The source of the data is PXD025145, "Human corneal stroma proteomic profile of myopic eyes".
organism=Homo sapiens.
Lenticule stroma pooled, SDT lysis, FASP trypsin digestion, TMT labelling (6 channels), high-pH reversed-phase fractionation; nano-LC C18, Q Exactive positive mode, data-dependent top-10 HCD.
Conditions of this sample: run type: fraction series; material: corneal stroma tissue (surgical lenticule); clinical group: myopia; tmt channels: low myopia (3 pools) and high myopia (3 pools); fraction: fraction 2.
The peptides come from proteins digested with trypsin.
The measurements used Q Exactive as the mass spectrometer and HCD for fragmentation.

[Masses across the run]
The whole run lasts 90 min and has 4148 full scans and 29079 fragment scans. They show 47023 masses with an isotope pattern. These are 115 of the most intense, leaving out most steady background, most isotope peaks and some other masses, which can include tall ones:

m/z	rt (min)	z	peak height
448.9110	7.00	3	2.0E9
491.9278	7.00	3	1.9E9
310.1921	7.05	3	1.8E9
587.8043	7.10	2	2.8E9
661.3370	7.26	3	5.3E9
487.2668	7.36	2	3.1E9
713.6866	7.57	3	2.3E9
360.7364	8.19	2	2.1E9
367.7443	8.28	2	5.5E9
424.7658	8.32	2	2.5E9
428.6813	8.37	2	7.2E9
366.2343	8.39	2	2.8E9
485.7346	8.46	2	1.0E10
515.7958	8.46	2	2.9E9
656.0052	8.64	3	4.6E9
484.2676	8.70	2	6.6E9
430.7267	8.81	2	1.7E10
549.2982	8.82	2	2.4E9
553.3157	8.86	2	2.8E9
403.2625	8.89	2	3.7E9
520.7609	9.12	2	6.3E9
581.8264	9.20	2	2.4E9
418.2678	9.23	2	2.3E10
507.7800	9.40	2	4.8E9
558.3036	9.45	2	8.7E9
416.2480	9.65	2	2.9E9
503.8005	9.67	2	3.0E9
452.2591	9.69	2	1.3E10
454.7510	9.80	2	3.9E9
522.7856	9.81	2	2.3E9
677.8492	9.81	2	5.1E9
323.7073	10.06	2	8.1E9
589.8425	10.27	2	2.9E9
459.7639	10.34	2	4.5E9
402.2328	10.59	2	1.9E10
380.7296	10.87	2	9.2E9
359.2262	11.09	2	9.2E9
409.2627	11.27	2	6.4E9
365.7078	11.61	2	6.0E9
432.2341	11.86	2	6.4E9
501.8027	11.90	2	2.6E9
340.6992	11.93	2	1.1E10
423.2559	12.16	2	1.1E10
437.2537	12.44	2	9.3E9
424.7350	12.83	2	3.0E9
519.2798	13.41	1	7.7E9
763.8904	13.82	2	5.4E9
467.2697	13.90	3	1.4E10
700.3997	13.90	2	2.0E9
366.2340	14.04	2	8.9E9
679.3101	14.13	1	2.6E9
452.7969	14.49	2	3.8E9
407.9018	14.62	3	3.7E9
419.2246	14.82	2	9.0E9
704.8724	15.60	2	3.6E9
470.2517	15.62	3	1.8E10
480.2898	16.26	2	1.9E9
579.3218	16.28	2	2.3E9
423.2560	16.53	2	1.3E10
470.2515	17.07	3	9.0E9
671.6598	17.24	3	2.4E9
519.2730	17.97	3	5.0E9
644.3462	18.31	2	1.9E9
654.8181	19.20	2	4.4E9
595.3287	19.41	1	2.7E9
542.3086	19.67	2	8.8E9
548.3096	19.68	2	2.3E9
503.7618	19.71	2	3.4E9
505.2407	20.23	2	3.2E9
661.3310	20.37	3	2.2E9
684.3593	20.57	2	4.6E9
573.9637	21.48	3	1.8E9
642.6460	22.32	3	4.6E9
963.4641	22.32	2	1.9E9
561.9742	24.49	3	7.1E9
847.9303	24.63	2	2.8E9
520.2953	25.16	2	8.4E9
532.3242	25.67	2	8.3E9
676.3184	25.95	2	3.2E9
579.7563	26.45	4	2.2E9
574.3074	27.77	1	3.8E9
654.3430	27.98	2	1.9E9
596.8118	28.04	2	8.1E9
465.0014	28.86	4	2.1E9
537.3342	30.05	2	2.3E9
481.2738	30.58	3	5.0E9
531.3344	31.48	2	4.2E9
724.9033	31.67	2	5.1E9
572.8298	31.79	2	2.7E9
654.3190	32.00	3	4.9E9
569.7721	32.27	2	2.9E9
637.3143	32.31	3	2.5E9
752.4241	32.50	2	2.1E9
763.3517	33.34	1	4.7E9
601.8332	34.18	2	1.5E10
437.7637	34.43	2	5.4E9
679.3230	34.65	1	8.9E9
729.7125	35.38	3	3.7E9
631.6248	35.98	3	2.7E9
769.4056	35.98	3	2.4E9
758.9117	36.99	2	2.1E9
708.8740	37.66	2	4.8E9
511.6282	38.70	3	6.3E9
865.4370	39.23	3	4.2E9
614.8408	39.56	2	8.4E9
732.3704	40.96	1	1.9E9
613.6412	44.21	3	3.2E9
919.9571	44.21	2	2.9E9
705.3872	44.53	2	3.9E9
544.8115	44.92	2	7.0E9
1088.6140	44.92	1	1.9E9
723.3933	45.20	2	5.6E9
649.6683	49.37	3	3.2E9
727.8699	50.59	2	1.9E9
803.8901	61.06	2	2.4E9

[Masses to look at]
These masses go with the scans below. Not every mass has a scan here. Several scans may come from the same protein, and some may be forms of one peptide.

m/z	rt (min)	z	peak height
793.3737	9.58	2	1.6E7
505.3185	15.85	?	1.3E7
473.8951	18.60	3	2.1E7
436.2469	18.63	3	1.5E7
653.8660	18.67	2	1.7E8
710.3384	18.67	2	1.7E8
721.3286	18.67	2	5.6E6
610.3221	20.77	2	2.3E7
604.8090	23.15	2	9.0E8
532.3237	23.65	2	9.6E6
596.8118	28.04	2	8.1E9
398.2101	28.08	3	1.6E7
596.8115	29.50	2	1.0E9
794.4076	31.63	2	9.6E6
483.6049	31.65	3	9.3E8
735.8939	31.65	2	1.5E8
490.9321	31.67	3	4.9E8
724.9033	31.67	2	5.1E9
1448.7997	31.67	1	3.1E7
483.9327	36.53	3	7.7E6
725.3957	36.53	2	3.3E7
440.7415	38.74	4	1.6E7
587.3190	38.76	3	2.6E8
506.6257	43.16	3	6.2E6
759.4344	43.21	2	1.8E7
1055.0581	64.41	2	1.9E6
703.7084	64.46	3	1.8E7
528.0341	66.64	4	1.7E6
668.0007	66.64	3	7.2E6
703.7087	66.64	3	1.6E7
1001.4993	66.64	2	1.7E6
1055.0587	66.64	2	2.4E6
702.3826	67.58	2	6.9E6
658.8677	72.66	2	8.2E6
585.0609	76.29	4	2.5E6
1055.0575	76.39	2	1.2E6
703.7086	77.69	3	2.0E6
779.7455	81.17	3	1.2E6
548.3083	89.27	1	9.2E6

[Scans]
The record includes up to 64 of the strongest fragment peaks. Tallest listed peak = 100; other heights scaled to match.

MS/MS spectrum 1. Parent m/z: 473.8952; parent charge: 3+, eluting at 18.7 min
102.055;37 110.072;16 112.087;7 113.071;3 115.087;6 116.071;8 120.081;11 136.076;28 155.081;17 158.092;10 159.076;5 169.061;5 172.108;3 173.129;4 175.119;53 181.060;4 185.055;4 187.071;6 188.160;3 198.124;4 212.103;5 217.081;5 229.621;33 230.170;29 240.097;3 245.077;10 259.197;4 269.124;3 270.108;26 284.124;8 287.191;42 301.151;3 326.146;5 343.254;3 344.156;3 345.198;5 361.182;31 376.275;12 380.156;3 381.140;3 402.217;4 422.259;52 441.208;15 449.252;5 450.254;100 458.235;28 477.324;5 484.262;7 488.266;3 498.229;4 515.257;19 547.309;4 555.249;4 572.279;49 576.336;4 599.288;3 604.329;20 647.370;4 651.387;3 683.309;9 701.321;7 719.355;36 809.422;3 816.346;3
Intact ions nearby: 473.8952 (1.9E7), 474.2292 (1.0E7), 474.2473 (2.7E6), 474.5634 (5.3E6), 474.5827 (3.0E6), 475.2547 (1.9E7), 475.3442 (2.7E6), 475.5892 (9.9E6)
Leading candidate: [TMT6plex]-GYPGDEGGPGER
Conf.: 99%
Fragment ions: 102.055 imm E | 112.087 imm R-NH3 | 136.076 imm Y | 155.081 PG internal | 158.092 y1-NH3 | 159.076 EG-CO internal | 169.061 EG-H2O internal | 175.119 y1 | 187.071 EG internal | 212.103 GGP internal | 217.081 DE-CO internal | 229.621 y4^2 | 230.170 intact tag | 245.077 DE internal | 259.197 a1 | 269.124 GGPG internal | 270.108 PGD internal | 284.124 PGE internal | 287.191 b1 | 344.156 y3-NH3 | 361.182 y3 | 422.259 a2 | 441.208 y4-NH3 | 450.254 b2 | 458.235 y4 | 498.229 y5-NH3 | 515.257 y5 | 547.309 b3 | 555.249 y6-NH3 | 572.279 y6 | 576.336 a4 | 604.329 b4 | 683.309 y7-H2O | 701.321 y7 | 719.355 b5 | 816.346 y8

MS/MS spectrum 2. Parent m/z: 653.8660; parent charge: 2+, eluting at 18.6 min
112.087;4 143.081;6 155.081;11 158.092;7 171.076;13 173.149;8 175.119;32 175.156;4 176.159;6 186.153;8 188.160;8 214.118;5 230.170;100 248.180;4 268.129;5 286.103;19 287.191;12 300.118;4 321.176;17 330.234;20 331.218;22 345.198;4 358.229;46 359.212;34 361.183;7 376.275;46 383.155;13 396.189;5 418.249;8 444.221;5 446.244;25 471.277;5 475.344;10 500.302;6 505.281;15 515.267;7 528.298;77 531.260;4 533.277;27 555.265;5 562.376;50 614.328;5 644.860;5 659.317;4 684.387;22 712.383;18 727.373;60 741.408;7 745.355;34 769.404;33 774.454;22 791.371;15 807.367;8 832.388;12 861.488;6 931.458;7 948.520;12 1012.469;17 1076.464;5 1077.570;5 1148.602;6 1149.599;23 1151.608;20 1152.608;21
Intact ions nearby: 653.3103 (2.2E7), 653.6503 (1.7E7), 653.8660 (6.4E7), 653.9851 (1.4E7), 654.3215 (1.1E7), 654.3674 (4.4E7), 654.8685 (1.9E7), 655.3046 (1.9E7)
Leading candidate: [TMT6plex]-Q[Deamidated]SSPDSVK[TMT6plex]
Conf.: 99%
Fragment ions: 230.170 intact tag | 300.118 SPD internal | 331.218 a1 | 359.212 b1 | 376.275 y1 | 418.249 a2 | 446.244 b2 | 475.344 y2 | 505.281 a3 | 515.267 b3-H2O | 533.277 b3 | 562.376 y3 | 644.860 precursor-H2O^2 | 745.355 b5 | 774.454 y5 | 832.388 b6 | 861.488 y6 | 931.458 b7 | 948.520 y7

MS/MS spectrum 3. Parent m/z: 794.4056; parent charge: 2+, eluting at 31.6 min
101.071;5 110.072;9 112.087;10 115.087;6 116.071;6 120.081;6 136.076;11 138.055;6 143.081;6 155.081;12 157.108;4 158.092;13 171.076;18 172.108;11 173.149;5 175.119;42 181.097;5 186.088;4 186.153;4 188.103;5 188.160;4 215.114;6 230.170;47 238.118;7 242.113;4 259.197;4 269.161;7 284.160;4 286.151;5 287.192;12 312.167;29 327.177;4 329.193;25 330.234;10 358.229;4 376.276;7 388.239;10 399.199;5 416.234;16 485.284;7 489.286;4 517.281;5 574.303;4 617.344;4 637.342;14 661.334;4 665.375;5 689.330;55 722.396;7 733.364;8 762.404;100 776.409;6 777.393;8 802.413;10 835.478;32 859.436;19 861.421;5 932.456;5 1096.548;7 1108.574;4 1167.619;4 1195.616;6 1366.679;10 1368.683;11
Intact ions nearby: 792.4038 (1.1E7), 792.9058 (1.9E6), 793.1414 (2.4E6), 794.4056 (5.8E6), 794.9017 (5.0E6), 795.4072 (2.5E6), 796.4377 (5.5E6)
Leading candidate: [TMT6plex]-GETGDLGPM[Oxidation]GVPGR
Conf.: 99%
Fragment ions: 112.087 imm R-NH3 | 157.108 y1-H2O | 158.092 y1-NH3 | 175.119 y1 | 215.114 y2-NH3 | 230.170 intact tag | 259.197 a1 | 287.192 b1 | 312.167 y3-NH3 | 329.193 y3 | 388.239 a2 | 416.234 b2 | 485.284 y5 | 489.286 a3 | 517.281 b3 | 574.303 b4 | 661.334 a5 | 665.375 y7-CH4SO | 689.330 b5 | 722.396 y8-CH4SO | 762.404 precursor-CH4SO^2 | 802.413 b6 | 835.478 y9-CH4SO | 859.436 b7 | 1096.548 b10-CH4SO | 1108.574 y12-CH4SO | 1195.616 b11-CH4SO

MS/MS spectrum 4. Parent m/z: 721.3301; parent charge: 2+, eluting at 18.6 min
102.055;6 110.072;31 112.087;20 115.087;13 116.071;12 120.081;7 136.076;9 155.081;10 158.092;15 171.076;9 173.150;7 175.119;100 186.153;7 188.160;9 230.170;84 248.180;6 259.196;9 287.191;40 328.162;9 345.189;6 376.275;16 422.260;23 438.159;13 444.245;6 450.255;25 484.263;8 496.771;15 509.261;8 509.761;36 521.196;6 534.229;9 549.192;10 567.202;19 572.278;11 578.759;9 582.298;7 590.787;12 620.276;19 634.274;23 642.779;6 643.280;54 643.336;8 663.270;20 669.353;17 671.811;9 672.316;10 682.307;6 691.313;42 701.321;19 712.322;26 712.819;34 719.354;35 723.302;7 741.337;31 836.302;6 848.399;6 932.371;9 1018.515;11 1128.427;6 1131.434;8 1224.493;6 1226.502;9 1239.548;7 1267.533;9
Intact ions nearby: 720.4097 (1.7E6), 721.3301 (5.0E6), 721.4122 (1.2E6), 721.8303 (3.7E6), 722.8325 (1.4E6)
Leading candidate: [TMT6plex]-GYPGDEGGPGER, carrying a sodium ion in place of a proton (+21.982 Da) at an undetermined site
Conf.: 40%
Fragment ions: 102.055 imm E | 112.087 imm R-NH3 | 136.076 imm Y | 158.092 y1-NH3 | 175.119 y1 | 230.170 intact tag | 259.196 a1 | 287.191 b1 | 422.260 a2 | 450.255 b2 | 572.278 y6 | 701.321 y7 | 712.322 precursor-H2O^2 | 712.819 precursor-NH3^2 | 741.337 b5 | 1239.548 a11 | 1267.533 b11

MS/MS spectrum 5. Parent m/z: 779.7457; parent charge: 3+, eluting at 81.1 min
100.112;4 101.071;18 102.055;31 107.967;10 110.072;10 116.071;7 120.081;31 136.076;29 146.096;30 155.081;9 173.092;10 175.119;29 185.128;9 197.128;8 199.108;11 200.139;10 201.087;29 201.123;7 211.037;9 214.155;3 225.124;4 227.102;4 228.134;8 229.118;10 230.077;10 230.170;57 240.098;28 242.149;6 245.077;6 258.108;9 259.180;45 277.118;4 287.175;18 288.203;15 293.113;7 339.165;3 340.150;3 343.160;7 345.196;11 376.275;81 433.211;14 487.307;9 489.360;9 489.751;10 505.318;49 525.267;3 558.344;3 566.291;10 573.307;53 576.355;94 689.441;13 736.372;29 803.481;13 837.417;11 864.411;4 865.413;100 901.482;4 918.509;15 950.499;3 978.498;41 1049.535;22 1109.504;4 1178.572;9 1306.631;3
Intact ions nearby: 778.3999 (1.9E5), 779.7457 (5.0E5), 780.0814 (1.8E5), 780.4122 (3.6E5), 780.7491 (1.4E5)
Leading candidate: [TMT6plex]-DLDYELAEQLDNIAEK[TMT6plex]
Conf.: 99%
Fragment ions: 101.071 imm Q | 102.055 imm E | 136.076 imm Y | 173.092 AE-CO internal | 185.128 LA internal | 200.139 NI-CO internal | 201.087 AE internal | 201.123 LD-CO internal | 214.155 QL-CO internal | 228.134 NI internal | 229.118 LD internal | 230.077 DN internal | 230.170 intact tag | 240.098 EQ-H2O internal | 242.149 QL internal | 258.108 EQ internal | 293.113 YE internal | 343.160 LDN internal | 345.196 b1 | 376.275 y1 | 487.307 y2-H2O | 505.318 y2 | 558.344 y3-H2O | 573.307 b3 | 576.355 y3 | 689.441 y4 | 736.372 b4 | 803.481 y5 | 837.417 a5 | 865.413 b5 | 901.482 y6-NH3 | 918.509 y6 | 950.499 a6 | 978.498 b6 | 1049.535 b7 | 1178.572 b8 | 1306.631 b9

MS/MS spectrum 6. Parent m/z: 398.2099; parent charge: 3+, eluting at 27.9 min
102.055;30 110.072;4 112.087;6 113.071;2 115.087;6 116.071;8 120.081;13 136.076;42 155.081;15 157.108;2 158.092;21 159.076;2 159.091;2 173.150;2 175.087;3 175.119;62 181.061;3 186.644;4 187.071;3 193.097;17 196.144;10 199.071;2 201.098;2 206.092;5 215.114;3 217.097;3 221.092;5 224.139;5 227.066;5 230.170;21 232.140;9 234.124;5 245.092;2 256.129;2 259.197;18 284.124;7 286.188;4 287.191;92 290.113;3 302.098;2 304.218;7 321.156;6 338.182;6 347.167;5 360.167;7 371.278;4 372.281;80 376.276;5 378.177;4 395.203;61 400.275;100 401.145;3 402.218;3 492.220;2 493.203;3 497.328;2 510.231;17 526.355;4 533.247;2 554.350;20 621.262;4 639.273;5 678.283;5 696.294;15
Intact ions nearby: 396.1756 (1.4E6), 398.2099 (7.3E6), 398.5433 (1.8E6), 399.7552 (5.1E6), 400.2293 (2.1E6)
Leading candidate: [TMT6plex]-GIPGEDGYR
Conf.: 99%
Fragment ions: 102.055 imm E | 112.087 imm R-NH3 | 136.076 imm Y | 155.081 PG internal | 157.108 y1-H2O | 158.092 y1-NH3 | 159.076 GE-CO internal | 175.119 y1 | 187.071 GE internal | 193.097 GY-CO internal | 221.092 GY internal | 230.170 intact tag | 259.197 a1 | 284.124 PGE internal | 287.191 b1 | 302.098 GED internal | 321.156 y2-NH3 | 338.182 y2 | 372.281 a2 | 378.177 y3-NH3 | 395.203 y3 | 400.275 b2 | 492.220 y4-H2O | 493.203 y4-NH3 | 497.328 b3 | 510.231 y4 | 526.355 a4 | 554.350 b4 | 621.262 y5-H2O | 639.273 y5 | 678.283 y6-H2O | 696.294 y6

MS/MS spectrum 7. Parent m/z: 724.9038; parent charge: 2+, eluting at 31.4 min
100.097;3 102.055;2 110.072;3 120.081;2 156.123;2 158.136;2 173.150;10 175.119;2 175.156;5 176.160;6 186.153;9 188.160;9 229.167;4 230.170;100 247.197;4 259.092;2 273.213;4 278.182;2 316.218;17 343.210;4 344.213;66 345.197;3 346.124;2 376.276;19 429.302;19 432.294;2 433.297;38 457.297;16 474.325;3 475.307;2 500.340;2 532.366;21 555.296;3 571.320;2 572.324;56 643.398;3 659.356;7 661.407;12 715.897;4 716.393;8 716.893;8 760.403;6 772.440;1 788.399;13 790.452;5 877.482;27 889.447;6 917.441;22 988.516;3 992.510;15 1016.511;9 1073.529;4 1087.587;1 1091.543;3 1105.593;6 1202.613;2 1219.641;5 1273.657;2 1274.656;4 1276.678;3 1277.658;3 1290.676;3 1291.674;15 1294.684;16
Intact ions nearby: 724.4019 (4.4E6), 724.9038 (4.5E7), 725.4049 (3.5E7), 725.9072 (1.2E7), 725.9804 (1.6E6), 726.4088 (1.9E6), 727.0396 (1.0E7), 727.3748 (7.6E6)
Leading candidate: [TMT6plex]-NIDSEEVGK[TMT6plex]
Conf.: 99%
Fragment ions: 102.055 imm E | 230.170 intact tag | 259.092 EE internal | 316.218 a1 | 344.213 b1 | 346.124 SEE internal | 376.276 y1 | 429.302 a2 | 433.297 y2 | 457.297 b2 | 532.366 y3 | 555.296 b3-NH3 | 572.324 b3 | 643.398 y4-H2O | 659.356 b4 | 661.407 y4 | 715.897 precursor-H2O^2 | 716.393 precursor-NH3^2 | 716.893 precursor-NH3^2 M+1 | 760.403 a5 | 772.440 y5-H2O | 788.399 b5 | 790.452 y5 | 877.482 y6 | 889.447 a6 | 917.441 b6 | 988.516 a7 | 992.510 y7 | 1016.511 b7 | 1073.529 b8 | 1087.587 y8-H2O | 1105.593 y8

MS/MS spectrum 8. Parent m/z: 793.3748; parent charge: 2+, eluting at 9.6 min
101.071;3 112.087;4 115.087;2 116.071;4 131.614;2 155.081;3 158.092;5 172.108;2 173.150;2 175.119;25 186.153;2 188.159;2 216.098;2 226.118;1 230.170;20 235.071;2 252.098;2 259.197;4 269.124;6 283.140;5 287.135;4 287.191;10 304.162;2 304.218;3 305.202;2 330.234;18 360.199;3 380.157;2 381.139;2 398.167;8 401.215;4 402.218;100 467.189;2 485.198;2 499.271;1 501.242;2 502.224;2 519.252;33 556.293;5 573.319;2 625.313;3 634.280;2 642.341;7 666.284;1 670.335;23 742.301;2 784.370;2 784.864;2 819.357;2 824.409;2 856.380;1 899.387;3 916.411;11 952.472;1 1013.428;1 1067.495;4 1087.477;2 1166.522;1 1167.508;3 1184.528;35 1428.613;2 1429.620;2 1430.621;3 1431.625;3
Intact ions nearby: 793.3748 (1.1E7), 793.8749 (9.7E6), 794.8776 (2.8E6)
Leading candidate: [TMT6plex]-GDPGNPGQDSQER
Conf.: 99%
Fragment ions: 101.071 imm Q | 112.087 imm R-NH3 | 155.081 PG internal | 158.092 y1-NH3 | 175.119 y1 | 216.098 SQ internal | 230.170 intact tag | 259.197 a1 | 269.124 PGN internal | 283.140 PGQ internal | 287.135 y2-NH3 | 287.191 b1 | 304.162 y2 | 398.167 PGQD internal | 402.218 b2 | 485.198 PGQDS internal | 499.271 b3 | 501.242 y4-H2O | 502.224 y4-NH3 | 519.252 y4 | 556.293 b4 | 634.280 y5 | 642.341 a5 | 670.335 b5 | 784.370 precursor-H2O^2 | 784.864 precursor-NH3^2 | 819.357 y7 | 824.409 b7 | 899.387 y8-NH3 | 916.411 y8 | 952.472 b8 | 1013.428 y9-NH3 | 1067.495 b9 | 1087.477 y10 | 1166.522 y11-H2O | 1167.508 y11-NH3 | 1184.528 y11

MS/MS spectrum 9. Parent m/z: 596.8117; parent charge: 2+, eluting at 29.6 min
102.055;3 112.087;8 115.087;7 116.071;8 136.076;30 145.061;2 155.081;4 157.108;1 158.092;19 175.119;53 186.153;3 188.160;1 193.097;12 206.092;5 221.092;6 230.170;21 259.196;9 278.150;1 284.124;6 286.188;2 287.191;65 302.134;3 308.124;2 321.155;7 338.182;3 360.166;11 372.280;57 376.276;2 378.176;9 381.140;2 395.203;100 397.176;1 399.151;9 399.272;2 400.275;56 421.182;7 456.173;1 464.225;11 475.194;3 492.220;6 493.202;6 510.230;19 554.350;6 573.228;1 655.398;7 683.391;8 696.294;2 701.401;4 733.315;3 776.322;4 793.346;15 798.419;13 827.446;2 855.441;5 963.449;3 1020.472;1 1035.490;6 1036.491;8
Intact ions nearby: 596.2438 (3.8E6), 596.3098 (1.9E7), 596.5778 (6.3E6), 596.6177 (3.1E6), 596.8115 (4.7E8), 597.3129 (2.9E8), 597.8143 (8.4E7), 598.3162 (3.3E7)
Same neutral mass as scan 6, in a different charge state, but 2 min later. Recurring here: scan 6's b1, b2, b4, y1, y2, y3, y4 and y6.
Leading candidate: [TMT6plex]-GIPGEDGYR
Conf.: 99%
Fragment ions: 102.055 imm E | 112.087 imm R-NH3 | 136.076 imm Y | 155.081 PG internal | 157.108 y1-H2O | 158.092 y1-NH3 | 175.119 y1 | 193.097 GY-CO internal | 221.092 GY internal | 230.170 intact tag | 259.196 a1 | 284.124 PGE internal | 287.191 b1 | 321.155 y2-NH3 | 338.182 y2 | 372.280 a2 | 378.176 y3-NH3 | 395.203 y3 | 397.176 y7^2 | 399.151 PGED internal | 400.275 b2 | 456.173 PGEDG internal | 492.220 y4-H2O | 493.202 y4-NH3 | 510.230 y4 | 554.350 b4 | 655.398 a5 | 683.391 b5 | 696.294 y6 | 776.322 y7-NH3 | 793.346 y7 | 798.419 b6 | 827.446 a7 | 855.441 b7

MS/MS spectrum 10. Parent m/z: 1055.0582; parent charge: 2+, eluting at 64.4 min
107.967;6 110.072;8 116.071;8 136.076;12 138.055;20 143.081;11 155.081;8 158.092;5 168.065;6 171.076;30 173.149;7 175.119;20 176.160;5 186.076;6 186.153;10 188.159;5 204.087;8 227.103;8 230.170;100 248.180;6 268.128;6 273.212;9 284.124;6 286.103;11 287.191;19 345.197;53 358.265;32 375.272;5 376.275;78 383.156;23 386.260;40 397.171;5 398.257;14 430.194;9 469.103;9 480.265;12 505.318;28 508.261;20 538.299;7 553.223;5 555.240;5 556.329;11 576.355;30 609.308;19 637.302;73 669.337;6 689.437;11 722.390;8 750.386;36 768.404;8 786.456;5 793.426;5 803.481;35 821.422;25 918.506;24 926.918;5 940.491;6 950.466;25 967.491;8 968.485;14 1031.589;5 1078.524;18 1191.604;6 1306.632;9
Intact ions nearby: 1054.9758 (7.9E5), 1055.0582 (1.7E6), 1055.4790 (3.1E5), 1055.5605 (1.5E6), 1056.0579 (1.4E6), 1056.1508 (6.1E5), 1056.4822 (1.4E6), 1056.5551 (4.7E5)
Relative to scan 5, this peptide measures about 228.11 Da lighter. Recurring here: scan 5's b1, y1, y2, y3, y4, y5 and y6. Moved by the same mass: scan 5's b4 to 508.261 (b2 here), b5 to 637.302 (b3 here), b6 to 750.386 (b4 here), b7 to 821.422 (b5 here), b8 to 950.466 (b6 here).
Leading candidate: [TMT6plex]-DYELAEQLDNIAEK[TMT6plex]
Conf.: 99%
Fragment ions: 136.076 imm Y | 230.170 intact tag | 345.197 b1 | 358.265 y1-H2O | 376.275 y1 | 480.265 a2 | 505.318 y2 | 508.261 b2 | 576.355 y3 | 609.308 a3 | 637.302 b3 | 689.437 y4 | 722.390 a4 | 750.386 b4 | 786.456 y5-NH3 | 793.426 a5 | 803.481 y5 | 821.422 b5 | 918.506 y6 | 950.466 b6 | 1031.589 y7 | 1078.524 b7 | 1191.604 b8 | 1306.632 b9

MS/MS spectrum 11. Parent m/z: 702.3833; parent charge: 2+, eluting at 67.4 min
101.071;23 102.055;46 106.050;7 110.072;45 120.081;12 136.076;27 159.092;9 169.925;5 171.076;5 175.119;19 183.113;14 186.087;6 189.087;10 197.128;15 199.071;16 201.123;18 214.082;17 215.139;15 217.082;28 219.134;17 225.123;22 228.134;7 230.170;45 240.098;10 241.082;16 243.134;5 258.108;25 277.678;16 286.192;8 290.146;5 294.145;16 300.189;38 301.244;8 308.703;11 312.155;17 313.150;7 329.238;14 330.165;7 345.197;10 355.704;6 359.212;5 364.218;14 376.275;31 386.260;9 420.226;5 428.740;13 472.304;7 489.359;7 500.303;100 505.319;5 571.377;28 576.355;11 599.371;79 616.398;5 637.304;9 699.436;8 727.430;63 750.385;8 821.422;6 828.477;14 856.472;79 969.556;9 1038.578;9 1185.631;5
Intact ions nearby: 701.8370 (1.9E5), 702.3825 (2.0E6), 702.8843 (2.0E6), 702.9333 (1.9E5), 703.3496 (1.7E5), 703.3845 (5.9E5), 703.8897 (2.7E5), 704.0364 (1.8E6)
Leading candidate: [TMT6plex]-VGNVQELSELS
Conf.: 99%
Fragment ions: 101.071 imm Q | 102.055 imm E | 106.050 y1 | 201.123 y2-H2O | 219.134 y2 | 230.170 intact tag | 301.244 a1 | 329.238 b1 | 330.165 y3-H2O | 386.260 b2 | 472.304 a3 | 500.303 b3 | 571.377 a4 | 599.371 b4 | 699.436 a5 | 727.430 b5 | 828.477 a6 | 856.472 b6 | 969.556 b7 | 1038.578 b8-H2O | 1185.631 b9

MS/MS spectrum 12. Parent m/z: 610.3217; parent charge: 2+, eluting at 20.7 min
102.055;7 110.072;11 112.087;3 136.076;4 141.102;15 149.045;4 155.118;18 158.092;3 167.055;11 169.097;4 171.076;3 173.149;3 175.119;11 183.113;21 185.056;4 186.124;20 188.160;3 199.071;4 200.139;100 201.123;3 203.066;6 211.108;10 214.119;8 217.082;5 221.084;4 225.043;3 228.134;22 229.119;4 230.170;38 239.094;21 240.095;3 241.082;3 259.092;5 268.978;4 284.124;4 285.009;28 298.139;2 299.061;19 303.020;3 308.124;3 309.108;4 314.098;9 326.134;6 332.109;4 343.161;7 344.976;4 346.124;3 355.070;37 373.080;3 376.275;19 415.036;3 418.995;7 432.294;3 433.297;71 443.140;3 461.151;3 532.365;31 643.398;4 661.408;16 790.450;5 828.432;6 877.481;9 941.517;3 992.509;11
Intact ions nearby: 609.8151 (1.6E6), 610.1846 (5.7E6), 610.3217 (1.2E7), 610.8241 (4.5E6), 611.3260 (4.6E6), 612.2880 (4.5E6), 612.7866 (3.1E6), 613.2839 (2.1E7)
Against scan 7, this peptide measures about 229.16 Da lighter. Shared peaks include that scan's y1, y2, y3, y4, y5, y6 and y7. Shifted by that mass: that scan's b2 to 228.134, b3 to 343.161.
Leading candidate: NIDSEEVGK[TMT6plex]
Conf.: 99%
Fragment ions: 102.055 imm E | 185.056 DS-H2O internal | 199.071 SE-H2O internal | 200.139 a2 | 201.123 ID-CO internal | 203.066 DS internal | 211.108 b2-NH3 | 217.082 SE internal | 228.134 b2 | 229.119 ID internal | 230.170 intact tag | 241.082 EE-H2O internal | 259.092 EE internal | 314.098 DSE-H2O internal | 326.134 b3-NH3 | 332.109 DSE internal | 343.161 b3 | 346.124 SEE internal | 376.275 y1 | 433.297 y2 | 461.151 DSEE internal | 532.365 y3 | 643.398 y4-H2O | 661.408 y4 | 790.450 y5 | 877.481 y6 | 992.509 y7

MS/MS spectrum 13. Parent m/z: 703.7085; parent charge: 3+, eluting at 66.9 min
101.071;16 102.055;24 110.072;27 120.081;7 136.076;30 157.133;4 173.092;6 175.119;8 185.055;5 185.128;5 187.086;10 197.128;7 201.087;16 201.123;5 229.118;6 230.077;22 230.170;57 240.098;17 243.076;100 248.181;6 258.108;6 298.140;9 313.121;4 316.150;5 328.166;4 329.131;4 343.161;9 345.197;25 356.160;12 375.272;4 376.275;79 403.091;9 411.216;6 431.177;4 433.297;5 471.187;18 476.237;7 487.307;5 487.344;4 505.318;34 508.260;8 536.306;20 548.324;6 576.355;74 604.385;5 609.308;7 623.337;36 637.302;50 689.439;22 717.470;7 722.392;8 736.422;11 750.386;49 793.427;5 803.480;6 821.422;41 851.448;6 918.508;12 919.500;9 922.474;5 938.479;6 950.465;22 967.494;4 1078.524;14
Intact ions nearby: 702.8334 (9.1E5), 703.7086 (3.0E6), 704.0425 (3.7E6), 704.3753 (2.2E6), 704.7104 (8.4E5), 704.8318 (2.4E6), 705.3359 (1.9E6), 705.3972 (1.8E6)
The same neutral mass as scan 10, in a different charge state, but 3 min later. Recurring here: that scan's b6, b7, y1, y2, y3, y4, y5 and y6.
Leading candidate: [TMT6plex]-DYELAEQLDNIAEK[TMT6plex]
Conf.: 99%
Fragment ions: 101.071 imm Q | 102.055 imm E | 136.076 imm Y | 157.133 LA-CO internal | 173.092 AE-CO internal | 185.128 LA internal | 201.087 AE internal | 201.123 LD-CO internal | 229.118 LD internal | 230.077 DN internal | 230.170 intact tag | 240.098 EQ-H2O internal | 258.108 EQ internal | 343.161 LDN internal | 345.197 b1 | 376.275 y1 | 487.307 y2-H2O | 505.318 y2 | 508.260 b2 | 576.355 y3 | 609.308 a3 | 637.302 b3 | 689.439 y4 | 722.392 a4 | 750.386 b4 | 793.427 a5 | 803.480 y5 | 821.422 b5 | 918.508 y6 | 922.474 a6 | 950.465 b6 | 1078.524 b7

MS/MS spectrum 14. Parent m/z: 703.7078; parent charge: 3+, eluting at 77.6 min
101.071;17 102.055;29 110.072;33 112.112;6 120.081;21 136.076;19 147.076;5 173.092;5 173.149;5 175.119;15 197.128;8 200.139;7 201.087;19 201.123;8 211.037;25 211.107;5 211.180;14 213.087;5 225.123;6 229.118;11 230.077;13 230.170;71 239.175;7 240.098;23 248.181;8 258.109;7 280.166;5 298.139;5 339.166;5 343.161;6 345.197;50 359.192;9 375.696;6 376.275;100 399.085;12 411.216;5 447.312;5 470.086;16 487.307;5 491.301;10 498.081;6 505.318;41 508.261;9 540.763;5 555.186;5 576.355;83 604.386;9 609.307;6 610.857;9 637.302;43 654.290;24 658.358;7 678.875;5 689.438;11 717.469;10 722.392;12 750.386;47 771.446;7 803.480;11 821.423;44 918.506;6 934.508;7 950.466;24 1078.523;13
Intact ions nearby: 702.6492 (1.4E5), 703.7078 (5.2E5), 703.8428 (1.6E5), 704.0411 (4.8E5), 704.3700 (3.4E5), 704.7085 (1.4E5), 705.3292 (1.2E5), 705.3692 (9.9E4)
Same neutral mass as scan 10, in a different charge state, but 13 min later. The peaks in common include scan 10's b6, b7, y1, y2, y3, y4, y5 and y6.
Leading candidate: [TMT6plex]-DYELAEQLDNIAEK[TMT6plex]
Conf.: 99%
Fragment ions: 101.071 imm Q | 102.055 imm E | 136.076 imm Y | 173.092 AE-CO internal | 201.087 AE internal | 201.123 LD-CO internal | 229.118 LD internal | 230.077 DN internal | 230.170 intact tag | 240.098 EQ-H2O internal | 258.109 EQ internal | 280.166 y3-NH3^2 | 343.161 LDN internal | 345.197 b1 | 376.275 y1 | 487.307 y2-H2O | 505.318 y2 | 508.261 b2 | 576.355 y3 | 609.307 a3 | 637.302 b3 | 689.438 y4 | 722.392 a4 | 750.386 b4 | 803.480 y5 | 821.423 b5 | 918.506 y6 | 950.466 b6 | 1078.523 b7

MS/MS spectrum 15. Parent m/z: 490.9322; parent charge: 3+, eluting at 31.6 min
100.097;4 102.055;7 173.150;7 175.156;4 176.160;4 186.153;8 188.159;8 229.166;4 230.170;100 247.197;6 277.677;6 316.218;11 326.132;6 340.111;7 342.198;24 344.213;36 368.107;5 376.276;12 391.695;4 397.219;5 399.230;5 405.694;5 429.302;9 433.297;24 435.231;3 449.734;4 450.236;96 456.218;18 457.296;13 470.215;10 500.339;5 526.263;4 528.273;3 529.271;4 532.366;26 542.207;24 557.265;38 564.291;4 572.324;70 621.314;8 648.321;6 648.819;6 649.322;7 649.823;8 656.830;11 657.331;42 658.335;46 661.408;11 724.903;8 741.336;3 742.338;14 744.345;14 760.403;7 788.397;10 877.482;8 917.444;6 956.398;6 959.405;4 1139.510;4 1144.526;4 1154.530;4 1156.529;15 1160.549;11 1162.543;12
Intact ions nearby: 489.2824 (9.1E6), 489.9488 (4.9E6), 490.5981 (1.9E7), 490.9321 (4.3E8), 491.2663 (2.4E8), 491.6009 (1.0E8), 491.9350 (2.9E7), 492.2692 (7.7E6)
Against scan 7, this peptide measures about 21.98 Da heavier. The peaks in common include that scan's b1, b2, b3, b5, y1, y2 and y3.
Leading candidate: [TMT6plex]-NIDSEEVGK[TMT6plex] with a sodium ion in place of a proton (+21.982 Da) (unlocalised)
Conf.: 90%
Fragment ions: 102.055 imm E | 230.170 intact tag | 316.218 a1 | 342.198 y4^2 | 344.213 b1 | 368.107 SEE[Cation:Na] internal | 376.276 y1 | 429.302 a2 | 433.297 y2 | 450.236 y6^2 | 457.296 b2 | 532.366 y3 | 564.291 y8^2 | 572.324 b3 | 760.403 a5 | 788.397 b5

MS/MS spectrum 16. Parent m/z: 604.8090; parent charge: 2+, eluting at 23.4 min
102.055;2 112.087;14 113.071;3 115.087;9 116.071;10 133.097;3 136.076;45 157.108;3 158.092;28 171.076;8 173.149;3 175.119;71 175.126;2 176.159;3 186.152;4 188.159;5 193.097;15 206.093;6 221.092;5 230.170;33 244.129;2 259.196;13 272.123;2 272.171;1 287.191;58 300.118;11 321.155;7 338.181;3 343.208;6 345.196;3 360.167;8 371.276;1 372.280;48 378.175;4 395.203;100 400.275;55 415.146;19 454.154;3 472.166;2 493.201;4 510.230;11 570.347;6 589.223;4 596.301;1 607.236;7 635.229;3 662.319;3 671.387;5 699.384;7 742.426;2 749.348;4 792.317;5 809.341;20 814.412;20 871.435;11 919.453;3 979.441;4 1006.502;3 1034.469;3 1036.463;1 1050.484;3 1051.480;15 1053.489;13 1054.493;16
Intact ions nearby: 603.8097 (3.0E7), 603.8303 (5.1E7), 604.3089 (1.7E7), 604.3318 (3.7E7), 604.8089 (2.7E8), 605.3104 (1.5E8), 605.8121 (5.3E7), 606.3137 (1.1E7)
Relative to scan 9, this peptide measures about 15.99 Da heavier. Recurring here: that scan's b1, b2, y1, y2, y3 and y4. Moved by the same mass: scan 9's b4 to 570.347, b5 to 699.384, b6 to 814.412, b7 to 871.435, y7 to 809.341.
Leading candidate: [TMT6plex]-GIP[Oxidation]GEDGYR
Conf.: 75%
Fragment ions: 102.055 imm E | 112.087 imm R-NH3 | 136.076 imm Y | 157.108 y1-H2O | 158.092 y1-NH3 | 171.076 P[Oxidation]G internal | 175.119 y1 | 193.097 GY-CO internal | 221.092 GY internal | 230.170 intact tag | 259.196 a1 | 287.191 b1 | 300.118 P[Oxidation]GE internal | 321.155 y2-NH3 | 338.181 y2 | 372.280 a2 | 378.175 y3-NH3 | 395.203 y3 | 400.275 b2 | 415.146 P[Oxidation]GED internal | 472.166 P[Oxidation]GEDG internal | 493.201 y4-NH3 | 510.230 y4 | 570.347 b4 | 596.301 precursor-NH3^2 | 635.229 P[Oxidation]GEDGY internal | 671.387 a5 | 699.384 b5 | 792.317 y7-NH3 | 809.341 y7 | 814.412 b6 | 871.435 b7

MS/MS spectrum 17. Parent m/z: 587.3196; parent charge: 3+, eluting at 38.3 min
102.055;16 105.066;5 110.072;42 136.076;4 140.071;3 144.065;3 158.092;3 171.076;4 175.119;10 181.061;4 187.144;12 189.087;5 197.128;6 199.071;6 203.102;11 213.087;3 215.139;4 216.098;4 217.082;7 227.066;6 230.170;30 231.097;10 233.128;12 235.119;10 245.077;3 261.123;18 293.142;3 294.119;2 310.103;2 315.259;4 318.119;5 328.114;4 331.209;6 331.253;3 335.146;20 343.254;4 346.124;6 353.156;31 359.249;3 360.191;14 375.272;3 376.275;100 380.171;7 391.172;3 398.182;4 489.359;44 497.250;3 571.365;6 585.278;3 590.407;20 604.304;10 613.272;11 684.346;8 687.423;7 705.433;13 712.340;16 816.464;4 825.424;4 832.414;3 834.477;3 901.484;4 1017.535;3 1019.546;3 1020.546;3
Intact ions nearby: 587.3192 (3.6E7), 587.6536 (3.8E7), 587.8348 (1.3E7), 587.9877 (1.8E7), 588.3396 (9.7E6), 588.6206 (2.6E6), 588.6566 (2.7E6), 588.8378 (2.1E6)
Leading candidate: SQHPYVLTEDTLK[TMT6plex]
Conf.: 99%
Fragment ions: 102.055 imm E | 110.072 imm H | 136.076 imm Y | 187.144 LT-CO internal | 189.087 DT-CO internal | 197.128 LT-H2O internal | 199.071 b2-NH3 | 203.102 TE-CO internal | 213.087 TE-H2O internal | 215.139 LT internal | 216.098 b2 | 217.082 DT internal | 227.066 ED-H2O internal | 230.170 intact tag | 231.097 TE internal | 233.128 PY-CO internal | 235.119 HP internal | 245.077 ED internal | 261.123 PY internal | 328.114 TED-H2O internal | 335.146 b3-H2O | 346.124 TED internal | 353.156 b3 | 359.249 y1-NH3 | 360.191 PYV internal | 376.275 y1 | 398.182 HPY internal | 489.359 y2 | 497.250 HPYV internal | 585.278 a5 | 590.407 y3 | 613.272 b5 | 684.346 a6 | 687.423 y4-H2O | 705.433 y4 | 712.340 b6 | 816.464 y5-H2O | 825.424 b7 | 834.477 y5

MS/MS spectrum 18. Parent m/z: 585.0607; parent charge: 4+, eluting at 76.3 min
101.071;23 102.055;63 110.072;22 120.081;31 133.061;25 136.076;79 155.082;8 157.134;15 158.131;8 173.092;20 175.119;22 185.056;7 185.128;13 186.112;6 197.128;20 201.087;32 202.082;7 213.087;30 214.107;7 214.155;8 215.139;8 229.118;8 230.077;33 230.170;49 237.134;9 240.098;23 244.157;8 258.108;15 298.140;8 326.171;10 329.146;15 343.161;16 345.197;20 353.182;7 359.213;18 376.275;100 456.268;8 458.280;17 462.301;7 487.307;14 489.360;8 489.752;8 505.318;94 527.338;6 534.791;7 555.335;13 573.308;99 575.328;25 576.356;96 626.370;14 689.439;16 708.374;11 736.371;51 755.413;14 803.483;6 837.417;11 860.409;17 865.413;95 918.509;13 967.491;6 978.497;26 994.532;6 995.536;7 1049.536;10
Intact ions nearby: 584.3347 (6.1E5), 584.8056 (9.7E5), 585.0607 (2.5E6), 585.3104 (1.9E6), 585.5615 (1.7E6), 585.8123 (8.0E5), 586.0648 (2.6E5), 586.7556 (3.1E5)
The same neutral mass as scan 5, in a different charge state, but 5 min earlier. Recurring here: that scan's b6, b7, y1, y2, y3, y4, y5 and y6.
Leading candidate: [TMT6plex]-DLDYELAEQLDNIAEK[TMT6plex]
Conf.: 99%
Fragment ions: 101.071 imm Q | 102.055 imm E | 136.076 imm Y | 157.134 LA-CO internal | 173.092 AE-CO internal | 185.128 LA internal | 201.087 AE internal | 202.082 DN-CO internal | 229.118 LD internal | 230.077 DN internal | 230.170 intact tag | 240.098 EQ-H2O internal | 244.157 y2-H2O^2 | 258.108 EQ internal | 329.146 AEQ internal | 343.161 LDN internal | 345.197 b1 | 376.275 y1 | 458.280 b2 | 487.307 y2-H2O | 505.318 y2 | 573.308 b3 | 576.356 y3 | 689.439 y4 | 708.374 a4 | 736.371 b4 | 803.483 y5 | 837.417 a5 | 865.413 b5 | 918.509 y6 | 978.497 b6 | 1049.536 b7

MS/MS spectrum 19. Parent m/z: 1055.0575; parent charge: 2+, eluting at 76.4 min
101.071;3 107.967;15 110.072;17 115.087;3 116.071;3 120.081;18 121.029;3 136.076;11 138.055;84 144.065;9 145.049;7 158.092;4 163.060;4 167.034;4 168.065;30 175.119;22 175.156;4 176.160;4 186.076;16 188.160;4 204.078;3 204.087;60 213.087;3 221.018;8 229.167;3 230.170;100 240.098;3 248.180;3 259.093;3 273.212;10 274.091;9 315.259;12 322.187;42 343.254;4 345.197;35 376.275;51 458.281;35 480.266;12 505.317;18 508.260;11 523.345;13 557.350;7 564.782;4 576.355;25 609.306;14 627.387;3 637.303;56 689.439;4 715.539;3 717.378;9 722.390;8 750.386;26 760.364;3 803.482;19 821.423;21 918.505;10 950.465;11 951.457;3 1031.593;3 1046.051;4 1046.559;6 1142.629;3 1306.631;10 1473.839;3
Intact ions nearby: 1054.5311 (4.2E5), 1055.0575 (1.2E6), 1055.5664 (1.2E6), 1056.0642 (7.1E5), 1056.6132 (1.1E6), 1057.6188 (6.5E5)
Same neutral mass as scan 14, at another charge. Recurring here: scan 14's b5, b6, y1, y2, y3, y4, y5 and y6.
Leading candidate: [TMT6plex]-DYELAEQLDNIAEK[TMT6plex]
Conf.: 99%
Fragment ions: 101.071 imm Q | 136.076 imm Y | 230.170 intact tag | 345.197 b1 | 376.275 y1 | 480.266 a2 | 505.317 y2 | 508.260 b2 | 576.355 y3 | 609.306 a3 | 637.303 b3 | 689.439 y4 | 722.390 a4 | 750.386 b4 | 803.482 y5 | 821.423 b5 | 918.505 y6 | 950.465 b6 | 1031.593 y7 | 1046.051 precursor-H2O^2 | 1046.559 precursor-H2O^2 M+1 | 1142.629 y8-NH3 | 1306.631 b9

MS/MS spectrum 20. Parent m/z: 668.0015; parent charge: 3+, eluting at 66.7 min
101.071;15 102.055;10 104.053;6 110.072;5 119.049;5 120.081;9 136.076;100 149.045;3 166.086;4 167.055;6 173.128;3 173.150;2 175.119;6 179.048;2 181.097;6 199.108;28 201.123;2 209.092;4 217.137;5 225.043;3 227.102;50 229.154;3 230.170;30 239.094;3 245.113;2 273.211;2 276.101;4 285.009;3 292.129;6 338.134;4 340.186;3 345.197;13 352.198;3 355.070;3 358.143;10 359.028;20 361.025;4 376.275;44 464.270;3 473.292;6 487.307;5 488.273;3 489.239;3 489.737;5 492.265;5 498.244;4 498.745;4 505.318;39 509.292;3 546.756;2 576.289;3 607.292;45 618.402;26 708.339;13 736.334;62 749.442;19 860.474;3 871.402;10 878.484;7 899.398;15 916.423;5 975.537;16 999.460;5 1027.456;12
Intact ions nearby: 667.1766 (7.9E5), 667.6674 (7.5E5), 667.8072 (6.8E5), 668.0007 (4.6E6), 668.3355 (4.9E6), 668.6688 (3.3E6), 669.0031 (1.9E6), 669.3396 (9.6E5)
Leading candidate: [TMT6plex]-DFDEYQPEMLEK[TMT6plex]
Conf.: 99%
Fragment ions: 101.071 imm Q | 102.055 imm E | 104.053 imm M | 120.081 imm F | 136.076 imm Y | 199.108 PE-CO internal | 209.092 PE-H2O internal | 227.102 PE internal | 230.170 intact tag | 292.129 YQ internal | 345.197 b1 | 358.143 PEM internal | 376.275 y1 | 464.270 a2 | 487.307 y2-H2O | 488.273 y6^2 | 492.265 b2 | 505.318 y2 | 607.292 b3 | 618.402 y3 | 708.339 a4 | 736.334 b4 | 749.442 y4 | 860.474 y5-H2O | 871.402 a5 | 878.484 y5 | 899.398 b5 | 975.537 y6 | 999.460 a6 | 1027.456 b6

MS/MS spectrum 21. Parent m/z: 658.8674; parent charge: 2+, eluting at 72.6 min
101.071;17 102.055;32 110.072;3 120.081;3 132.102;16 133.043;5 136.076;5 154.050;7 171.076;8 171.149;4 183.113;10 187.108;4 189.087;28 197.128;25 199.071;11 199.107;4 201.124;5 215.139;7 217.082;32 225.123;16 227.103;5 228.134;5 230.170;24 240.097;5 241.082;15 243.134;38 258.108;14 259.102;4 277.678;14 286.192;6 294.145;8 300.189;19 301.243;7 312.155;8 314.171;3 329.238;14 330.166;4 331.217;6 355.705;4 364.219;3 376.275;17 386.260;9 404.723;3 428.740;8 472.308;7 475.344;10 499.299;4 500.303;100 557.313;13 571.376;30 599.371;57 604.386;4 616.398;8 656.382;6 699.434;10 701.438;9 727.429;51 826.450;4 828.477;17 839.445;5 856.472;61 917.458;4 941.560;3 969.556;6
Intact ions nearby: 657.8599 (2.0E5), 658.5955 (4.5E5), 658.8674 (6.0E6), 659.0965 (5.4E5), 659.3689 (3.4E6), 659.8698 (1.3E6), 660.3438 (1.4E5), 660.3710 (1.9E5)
Against scan 11, this peptide measures about 87.03 Da lighter. Recurring here: scan 11's b1, b2, b3, b4, b5, b6 and b7. Moved by the same mass: scan 11's y2 to 132.102 (y1 here).
Leading candidate: [TMT6plex]-VGNVQELSEL
Conf.: 99%
Fragment ions: 101.071 imm Q | 102.055 imm E | 132.102 y1 | 183.113 LS-H2O internal | 189.087 SE-CO internal | 199.071 SE-H2O internal | 201.124 LS internal | 217.082 SE internal | 228.134 VQ internal | 230.170 intact tag | 240.097 QE-H2O internal | 243.134 y2-H2O | 258.108 QE internal | 301.243 a1 | 329.238 b1 | 330.166 y3-H2O | 386.260 b2 | 472.308 a3 | 500.303 b3 | 571.376 a4 | 599.371 b4 | 699.434 a5 | 727.429 b5 | 828.477 a6 | 839.445 b6-NH3 | 856.472 b6 | 941.560 a7 | 969.556 b7

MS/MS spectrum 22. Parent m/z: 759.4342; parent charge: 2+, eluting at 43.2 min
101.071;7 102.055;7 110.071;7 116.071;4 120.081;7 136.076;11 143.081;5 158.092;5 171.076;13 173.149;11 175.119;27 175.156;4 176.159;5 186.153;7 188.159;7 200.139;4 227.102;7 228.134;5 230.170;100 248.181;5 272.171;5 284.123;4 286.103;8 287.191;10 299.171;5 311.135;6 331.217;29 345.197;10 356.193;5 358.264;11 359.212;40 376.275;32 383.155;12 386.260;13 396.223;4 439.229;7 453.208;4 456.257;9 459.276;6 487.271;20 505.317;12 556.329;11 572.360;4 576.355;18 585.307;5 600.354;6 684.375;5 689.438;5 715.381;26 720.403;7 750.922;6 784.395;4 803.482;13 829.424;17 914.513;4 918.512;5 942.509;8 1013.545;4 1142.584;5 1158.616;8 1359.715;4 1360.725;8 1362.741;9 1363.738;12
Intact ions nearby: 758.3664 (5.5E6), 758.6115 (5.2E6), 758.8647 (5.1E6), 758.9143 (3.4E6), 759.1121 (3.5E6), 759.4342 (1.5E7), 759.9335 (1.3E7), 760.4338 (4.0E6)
Against scan 19, this peptide measures about 591.25 Da lighter. The peaks in common include that scan's y1, y2, y3, y4, y5 and y6. Moved by the same mass: scan 19's b6 to 359.212 (b1 here), b9 to 715.381 (b4 here).
Leading candidate: [TMT6plex]-EQLDNIAEK[TMT6plex]
Conf.: 99%
Fragment ions: 101.071 imm Q | 102.055 imm E | 230.170 intact tag | 299.171 NIA internal | 331.217 a1 | 358.264 y1-H2O | 359.212 b1 | 376.275 y1 | 459.276 a2 | 487.271 b2 | 505.317 y2 | 572.360 a3 | 576.355 y3 | 600.354 b3 | 689.438 y4 | 715.381 b4 | 750.922 precursor-NH3^2 | 803.482 y5 | 829.424 b5 | 914.513 a6 | 918.512 y6 | 942.509 b6 | 1013.545 b7 | 1142.584 b8

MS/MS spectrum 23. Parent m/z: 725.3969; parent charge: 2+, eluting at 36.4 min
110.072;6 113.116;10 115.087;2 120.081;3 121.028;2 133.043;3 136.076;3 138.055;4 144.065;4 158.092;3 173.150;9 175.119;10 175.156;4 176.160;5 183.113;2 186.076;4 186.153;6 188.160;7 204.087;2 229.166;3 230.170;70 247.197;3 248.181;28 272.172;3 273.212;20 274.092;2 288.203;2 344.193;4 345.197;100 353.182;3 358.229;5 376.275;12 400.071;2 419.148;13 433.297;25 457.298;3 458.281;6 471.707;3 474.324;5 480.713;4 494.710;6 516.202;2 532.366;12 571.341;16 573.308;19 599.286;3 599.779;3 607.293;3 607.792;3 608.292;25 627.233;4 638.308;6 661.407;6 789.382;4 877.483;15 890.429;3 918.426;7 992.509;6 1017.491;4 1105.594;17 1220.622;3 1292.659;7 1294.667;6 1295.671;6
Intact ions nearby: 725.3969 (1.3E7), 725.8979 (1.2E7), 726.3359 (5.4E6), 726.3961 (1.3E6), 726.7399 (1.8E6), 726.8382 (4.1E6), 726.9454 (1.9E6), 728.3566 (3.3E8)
Against scan 7, the neutral mass is about 0.99 Da heavier. Recurring here: that scan's y1, y2, y3, y4, y6, y7 and y8. Moved by the same mass: scan 7's b1 to 345.197, b2 to 458.281, b3 to 573.308, b5 to 789.382, b6 to 918.426.
Leading candidate: [TMT6plex]-N[Deamidated]IDSEEVGK[TMT6plex]
Conf.: 99%
Fragment ions: 230.170 intact tag | 345.197 b1 | 376.275 y1 | 433.297 y2 | 458.281 b2 | 532.366 y3 | 573.308 b3 | 661.407 y4 | 789.382 b5 | 877.483 y6 | 890.429 a6 | 918.426 b6 | 992.509 y7 | 1017.491 b7 | 1105.594 y8

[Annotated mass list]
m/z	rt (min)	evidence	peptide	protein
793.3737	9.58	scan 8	[TMT6plex]-GDPGNPGQDSQER	COL6A3
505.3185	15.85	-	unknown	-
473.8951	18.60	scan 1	[TMT6plex]-GYPGDEGGPGER	COL6A3
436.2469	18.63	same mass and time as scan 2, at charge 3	[TMT6plex]-Q[Deamidated]SSPDSVK[TMT6plex]	COL6A3
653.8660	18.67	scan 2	[TMT6plex]-Q[Deamidated]SSPDSVK[TMT6plex]	COL6A3
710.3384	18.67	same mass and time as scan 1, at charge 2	[TMT6plex]-GYPGDEGGPGER	COL6A3
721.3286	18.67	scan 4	[TMT6plex]-GYPGDEGGPGER + a sodium ion in place of a proton (+21.982 Da) (site open) (only a guess)	COL6A3, if the peptide is right
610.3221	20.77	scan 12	NIDSEEVGK[TMT6plex]	COL6A3
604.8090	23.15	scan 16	[TMT6plex]-GIP[Oxidation]GEDGYR (uncertain)	COL6A3, if the peptide is right
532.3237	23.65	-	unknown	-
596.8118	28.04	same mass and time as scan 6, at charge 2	[TMT6plex]-GIPGEDGYR	COL6A3
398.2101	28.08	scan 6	[TMT6plex]-GIPGEDGYR	COL6A3
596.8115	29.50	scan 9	[TMT6plex]-GIPGEDGYR	COL6A3
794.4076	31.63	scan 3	[TMT6plex]-GETGDLGPM[Oxidation]GVPGR	COL6A3
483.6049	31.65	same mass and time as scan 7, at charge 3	[TMT6plex]-NIDSEEVGK[TMT6plex]	COL6A3
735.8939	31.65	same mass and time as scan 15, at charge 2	[TMT6plex]-NIDSEEVGK[TMT6plex] and a sodium ion in place of a proton (+21.982 Da), position not fixed by the fragments	COL6A3
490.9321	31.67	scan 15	[TMT6plex]-NIDSEEVGK[TMT6plex] with a sodium ion in place of a proton (+21.982 Da) (unlocalised)	COL6A3
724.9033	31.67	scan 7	[TMT6plex]-NIDSEEVGK[TMT6plex]	COL6A3
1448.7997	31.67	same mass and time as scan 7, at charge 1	[TMT6plex]-NIDSEEVGK[TMT6plex]	COL6A3
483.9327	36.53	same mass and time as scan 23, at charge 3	[TMT6plex]-N[Deamidated]IDSEEVGK[TMT6plex]	COL6A3
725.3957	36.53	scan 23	[TMT6plex]-N[Deamidated]IDSEEVGK[TMT6plex]	COL6A3
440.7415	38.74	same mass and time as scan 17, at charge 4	SQHPYVLTEDTLK[TMT6plex]	COL6A3
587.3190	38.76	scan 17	SQHPYVLTEDTLK[TMT6plex]	COL6A3
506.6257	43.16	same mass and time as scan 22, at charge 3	[TMT6plex]-EQLDNIAEK[TMT6plex]	COL6A3
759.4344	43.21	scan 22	[TMT6plex]-EQLDNIAEK[TMT6plex]	COL6A3
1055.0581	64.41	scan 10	[TMT6plex]-DYELAEQLDNIAEK[TMT6plex]	COL6A3
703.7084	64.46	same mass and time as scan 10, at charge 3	[TMT6plex]-DYELAEQLDNIAEK[TMT6plex]	COL6A3
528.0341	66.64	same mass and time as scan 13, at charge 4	[TMT6plex]-DYELAEQLDNIAEK[TMT6plex]	COL6A3
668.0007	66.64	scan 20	[TMT6plex]-DFDEYQPEMLEK[TMT6plex]	COL6A3
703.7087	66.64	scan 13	[TMT6plex]-DYELAEQLDNIAEK[TMT6plex]	COL6A3
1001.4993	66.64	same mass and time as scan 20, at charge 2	[TMT6plex]-DFDEYQPEMLEK[TMT6plex]	COL6A3
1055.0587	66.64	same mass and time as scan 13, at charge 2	[TMT6plex]-DYELAEQLDNIAEK[TMT6plex]	COL6A3
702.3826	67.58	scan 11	[TMT6plex]-VGNVQELSELS	COL6A3
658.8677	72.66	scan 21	[TMT6plex]-VGNVQELSEL	COL6A3
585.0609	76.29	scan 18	[TMT6plex]-DLDYELAEQLDNIAEK[TMT6plex]	COL6A3
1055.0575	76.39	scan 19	[TMT6plex]-DYELAEQLDNIAEK[TMT6plex]	COL6A3
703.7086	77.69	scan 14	[TMT6plex]-DYELAEQLDNIAEK[TMT6plex]	COL6A3
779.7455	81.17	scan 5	[TMT6plex]-DLDYELAEQLDNIAEK[TMT6plex]	COL6A3
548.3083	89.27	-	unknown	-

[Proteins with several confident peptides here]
- Scans 1, 2, 3, 5, 6, 7, 8, 9, 10, 11, 12, 13, 14, 15, 17, 18, 19, 20, 21, 22 and 23: 13 peptides of Collagen alpha-3(VI) chain (COL6A3, P12111). These scans cover residues 1780-1788, 1799-1809, 1902-1913, 1919-1931, 1939-1946, 2012-2027, 2053-2073, 2155-2167 and 2171-2184 of its 3177 residues. Scans 4 and 16 may belong here too.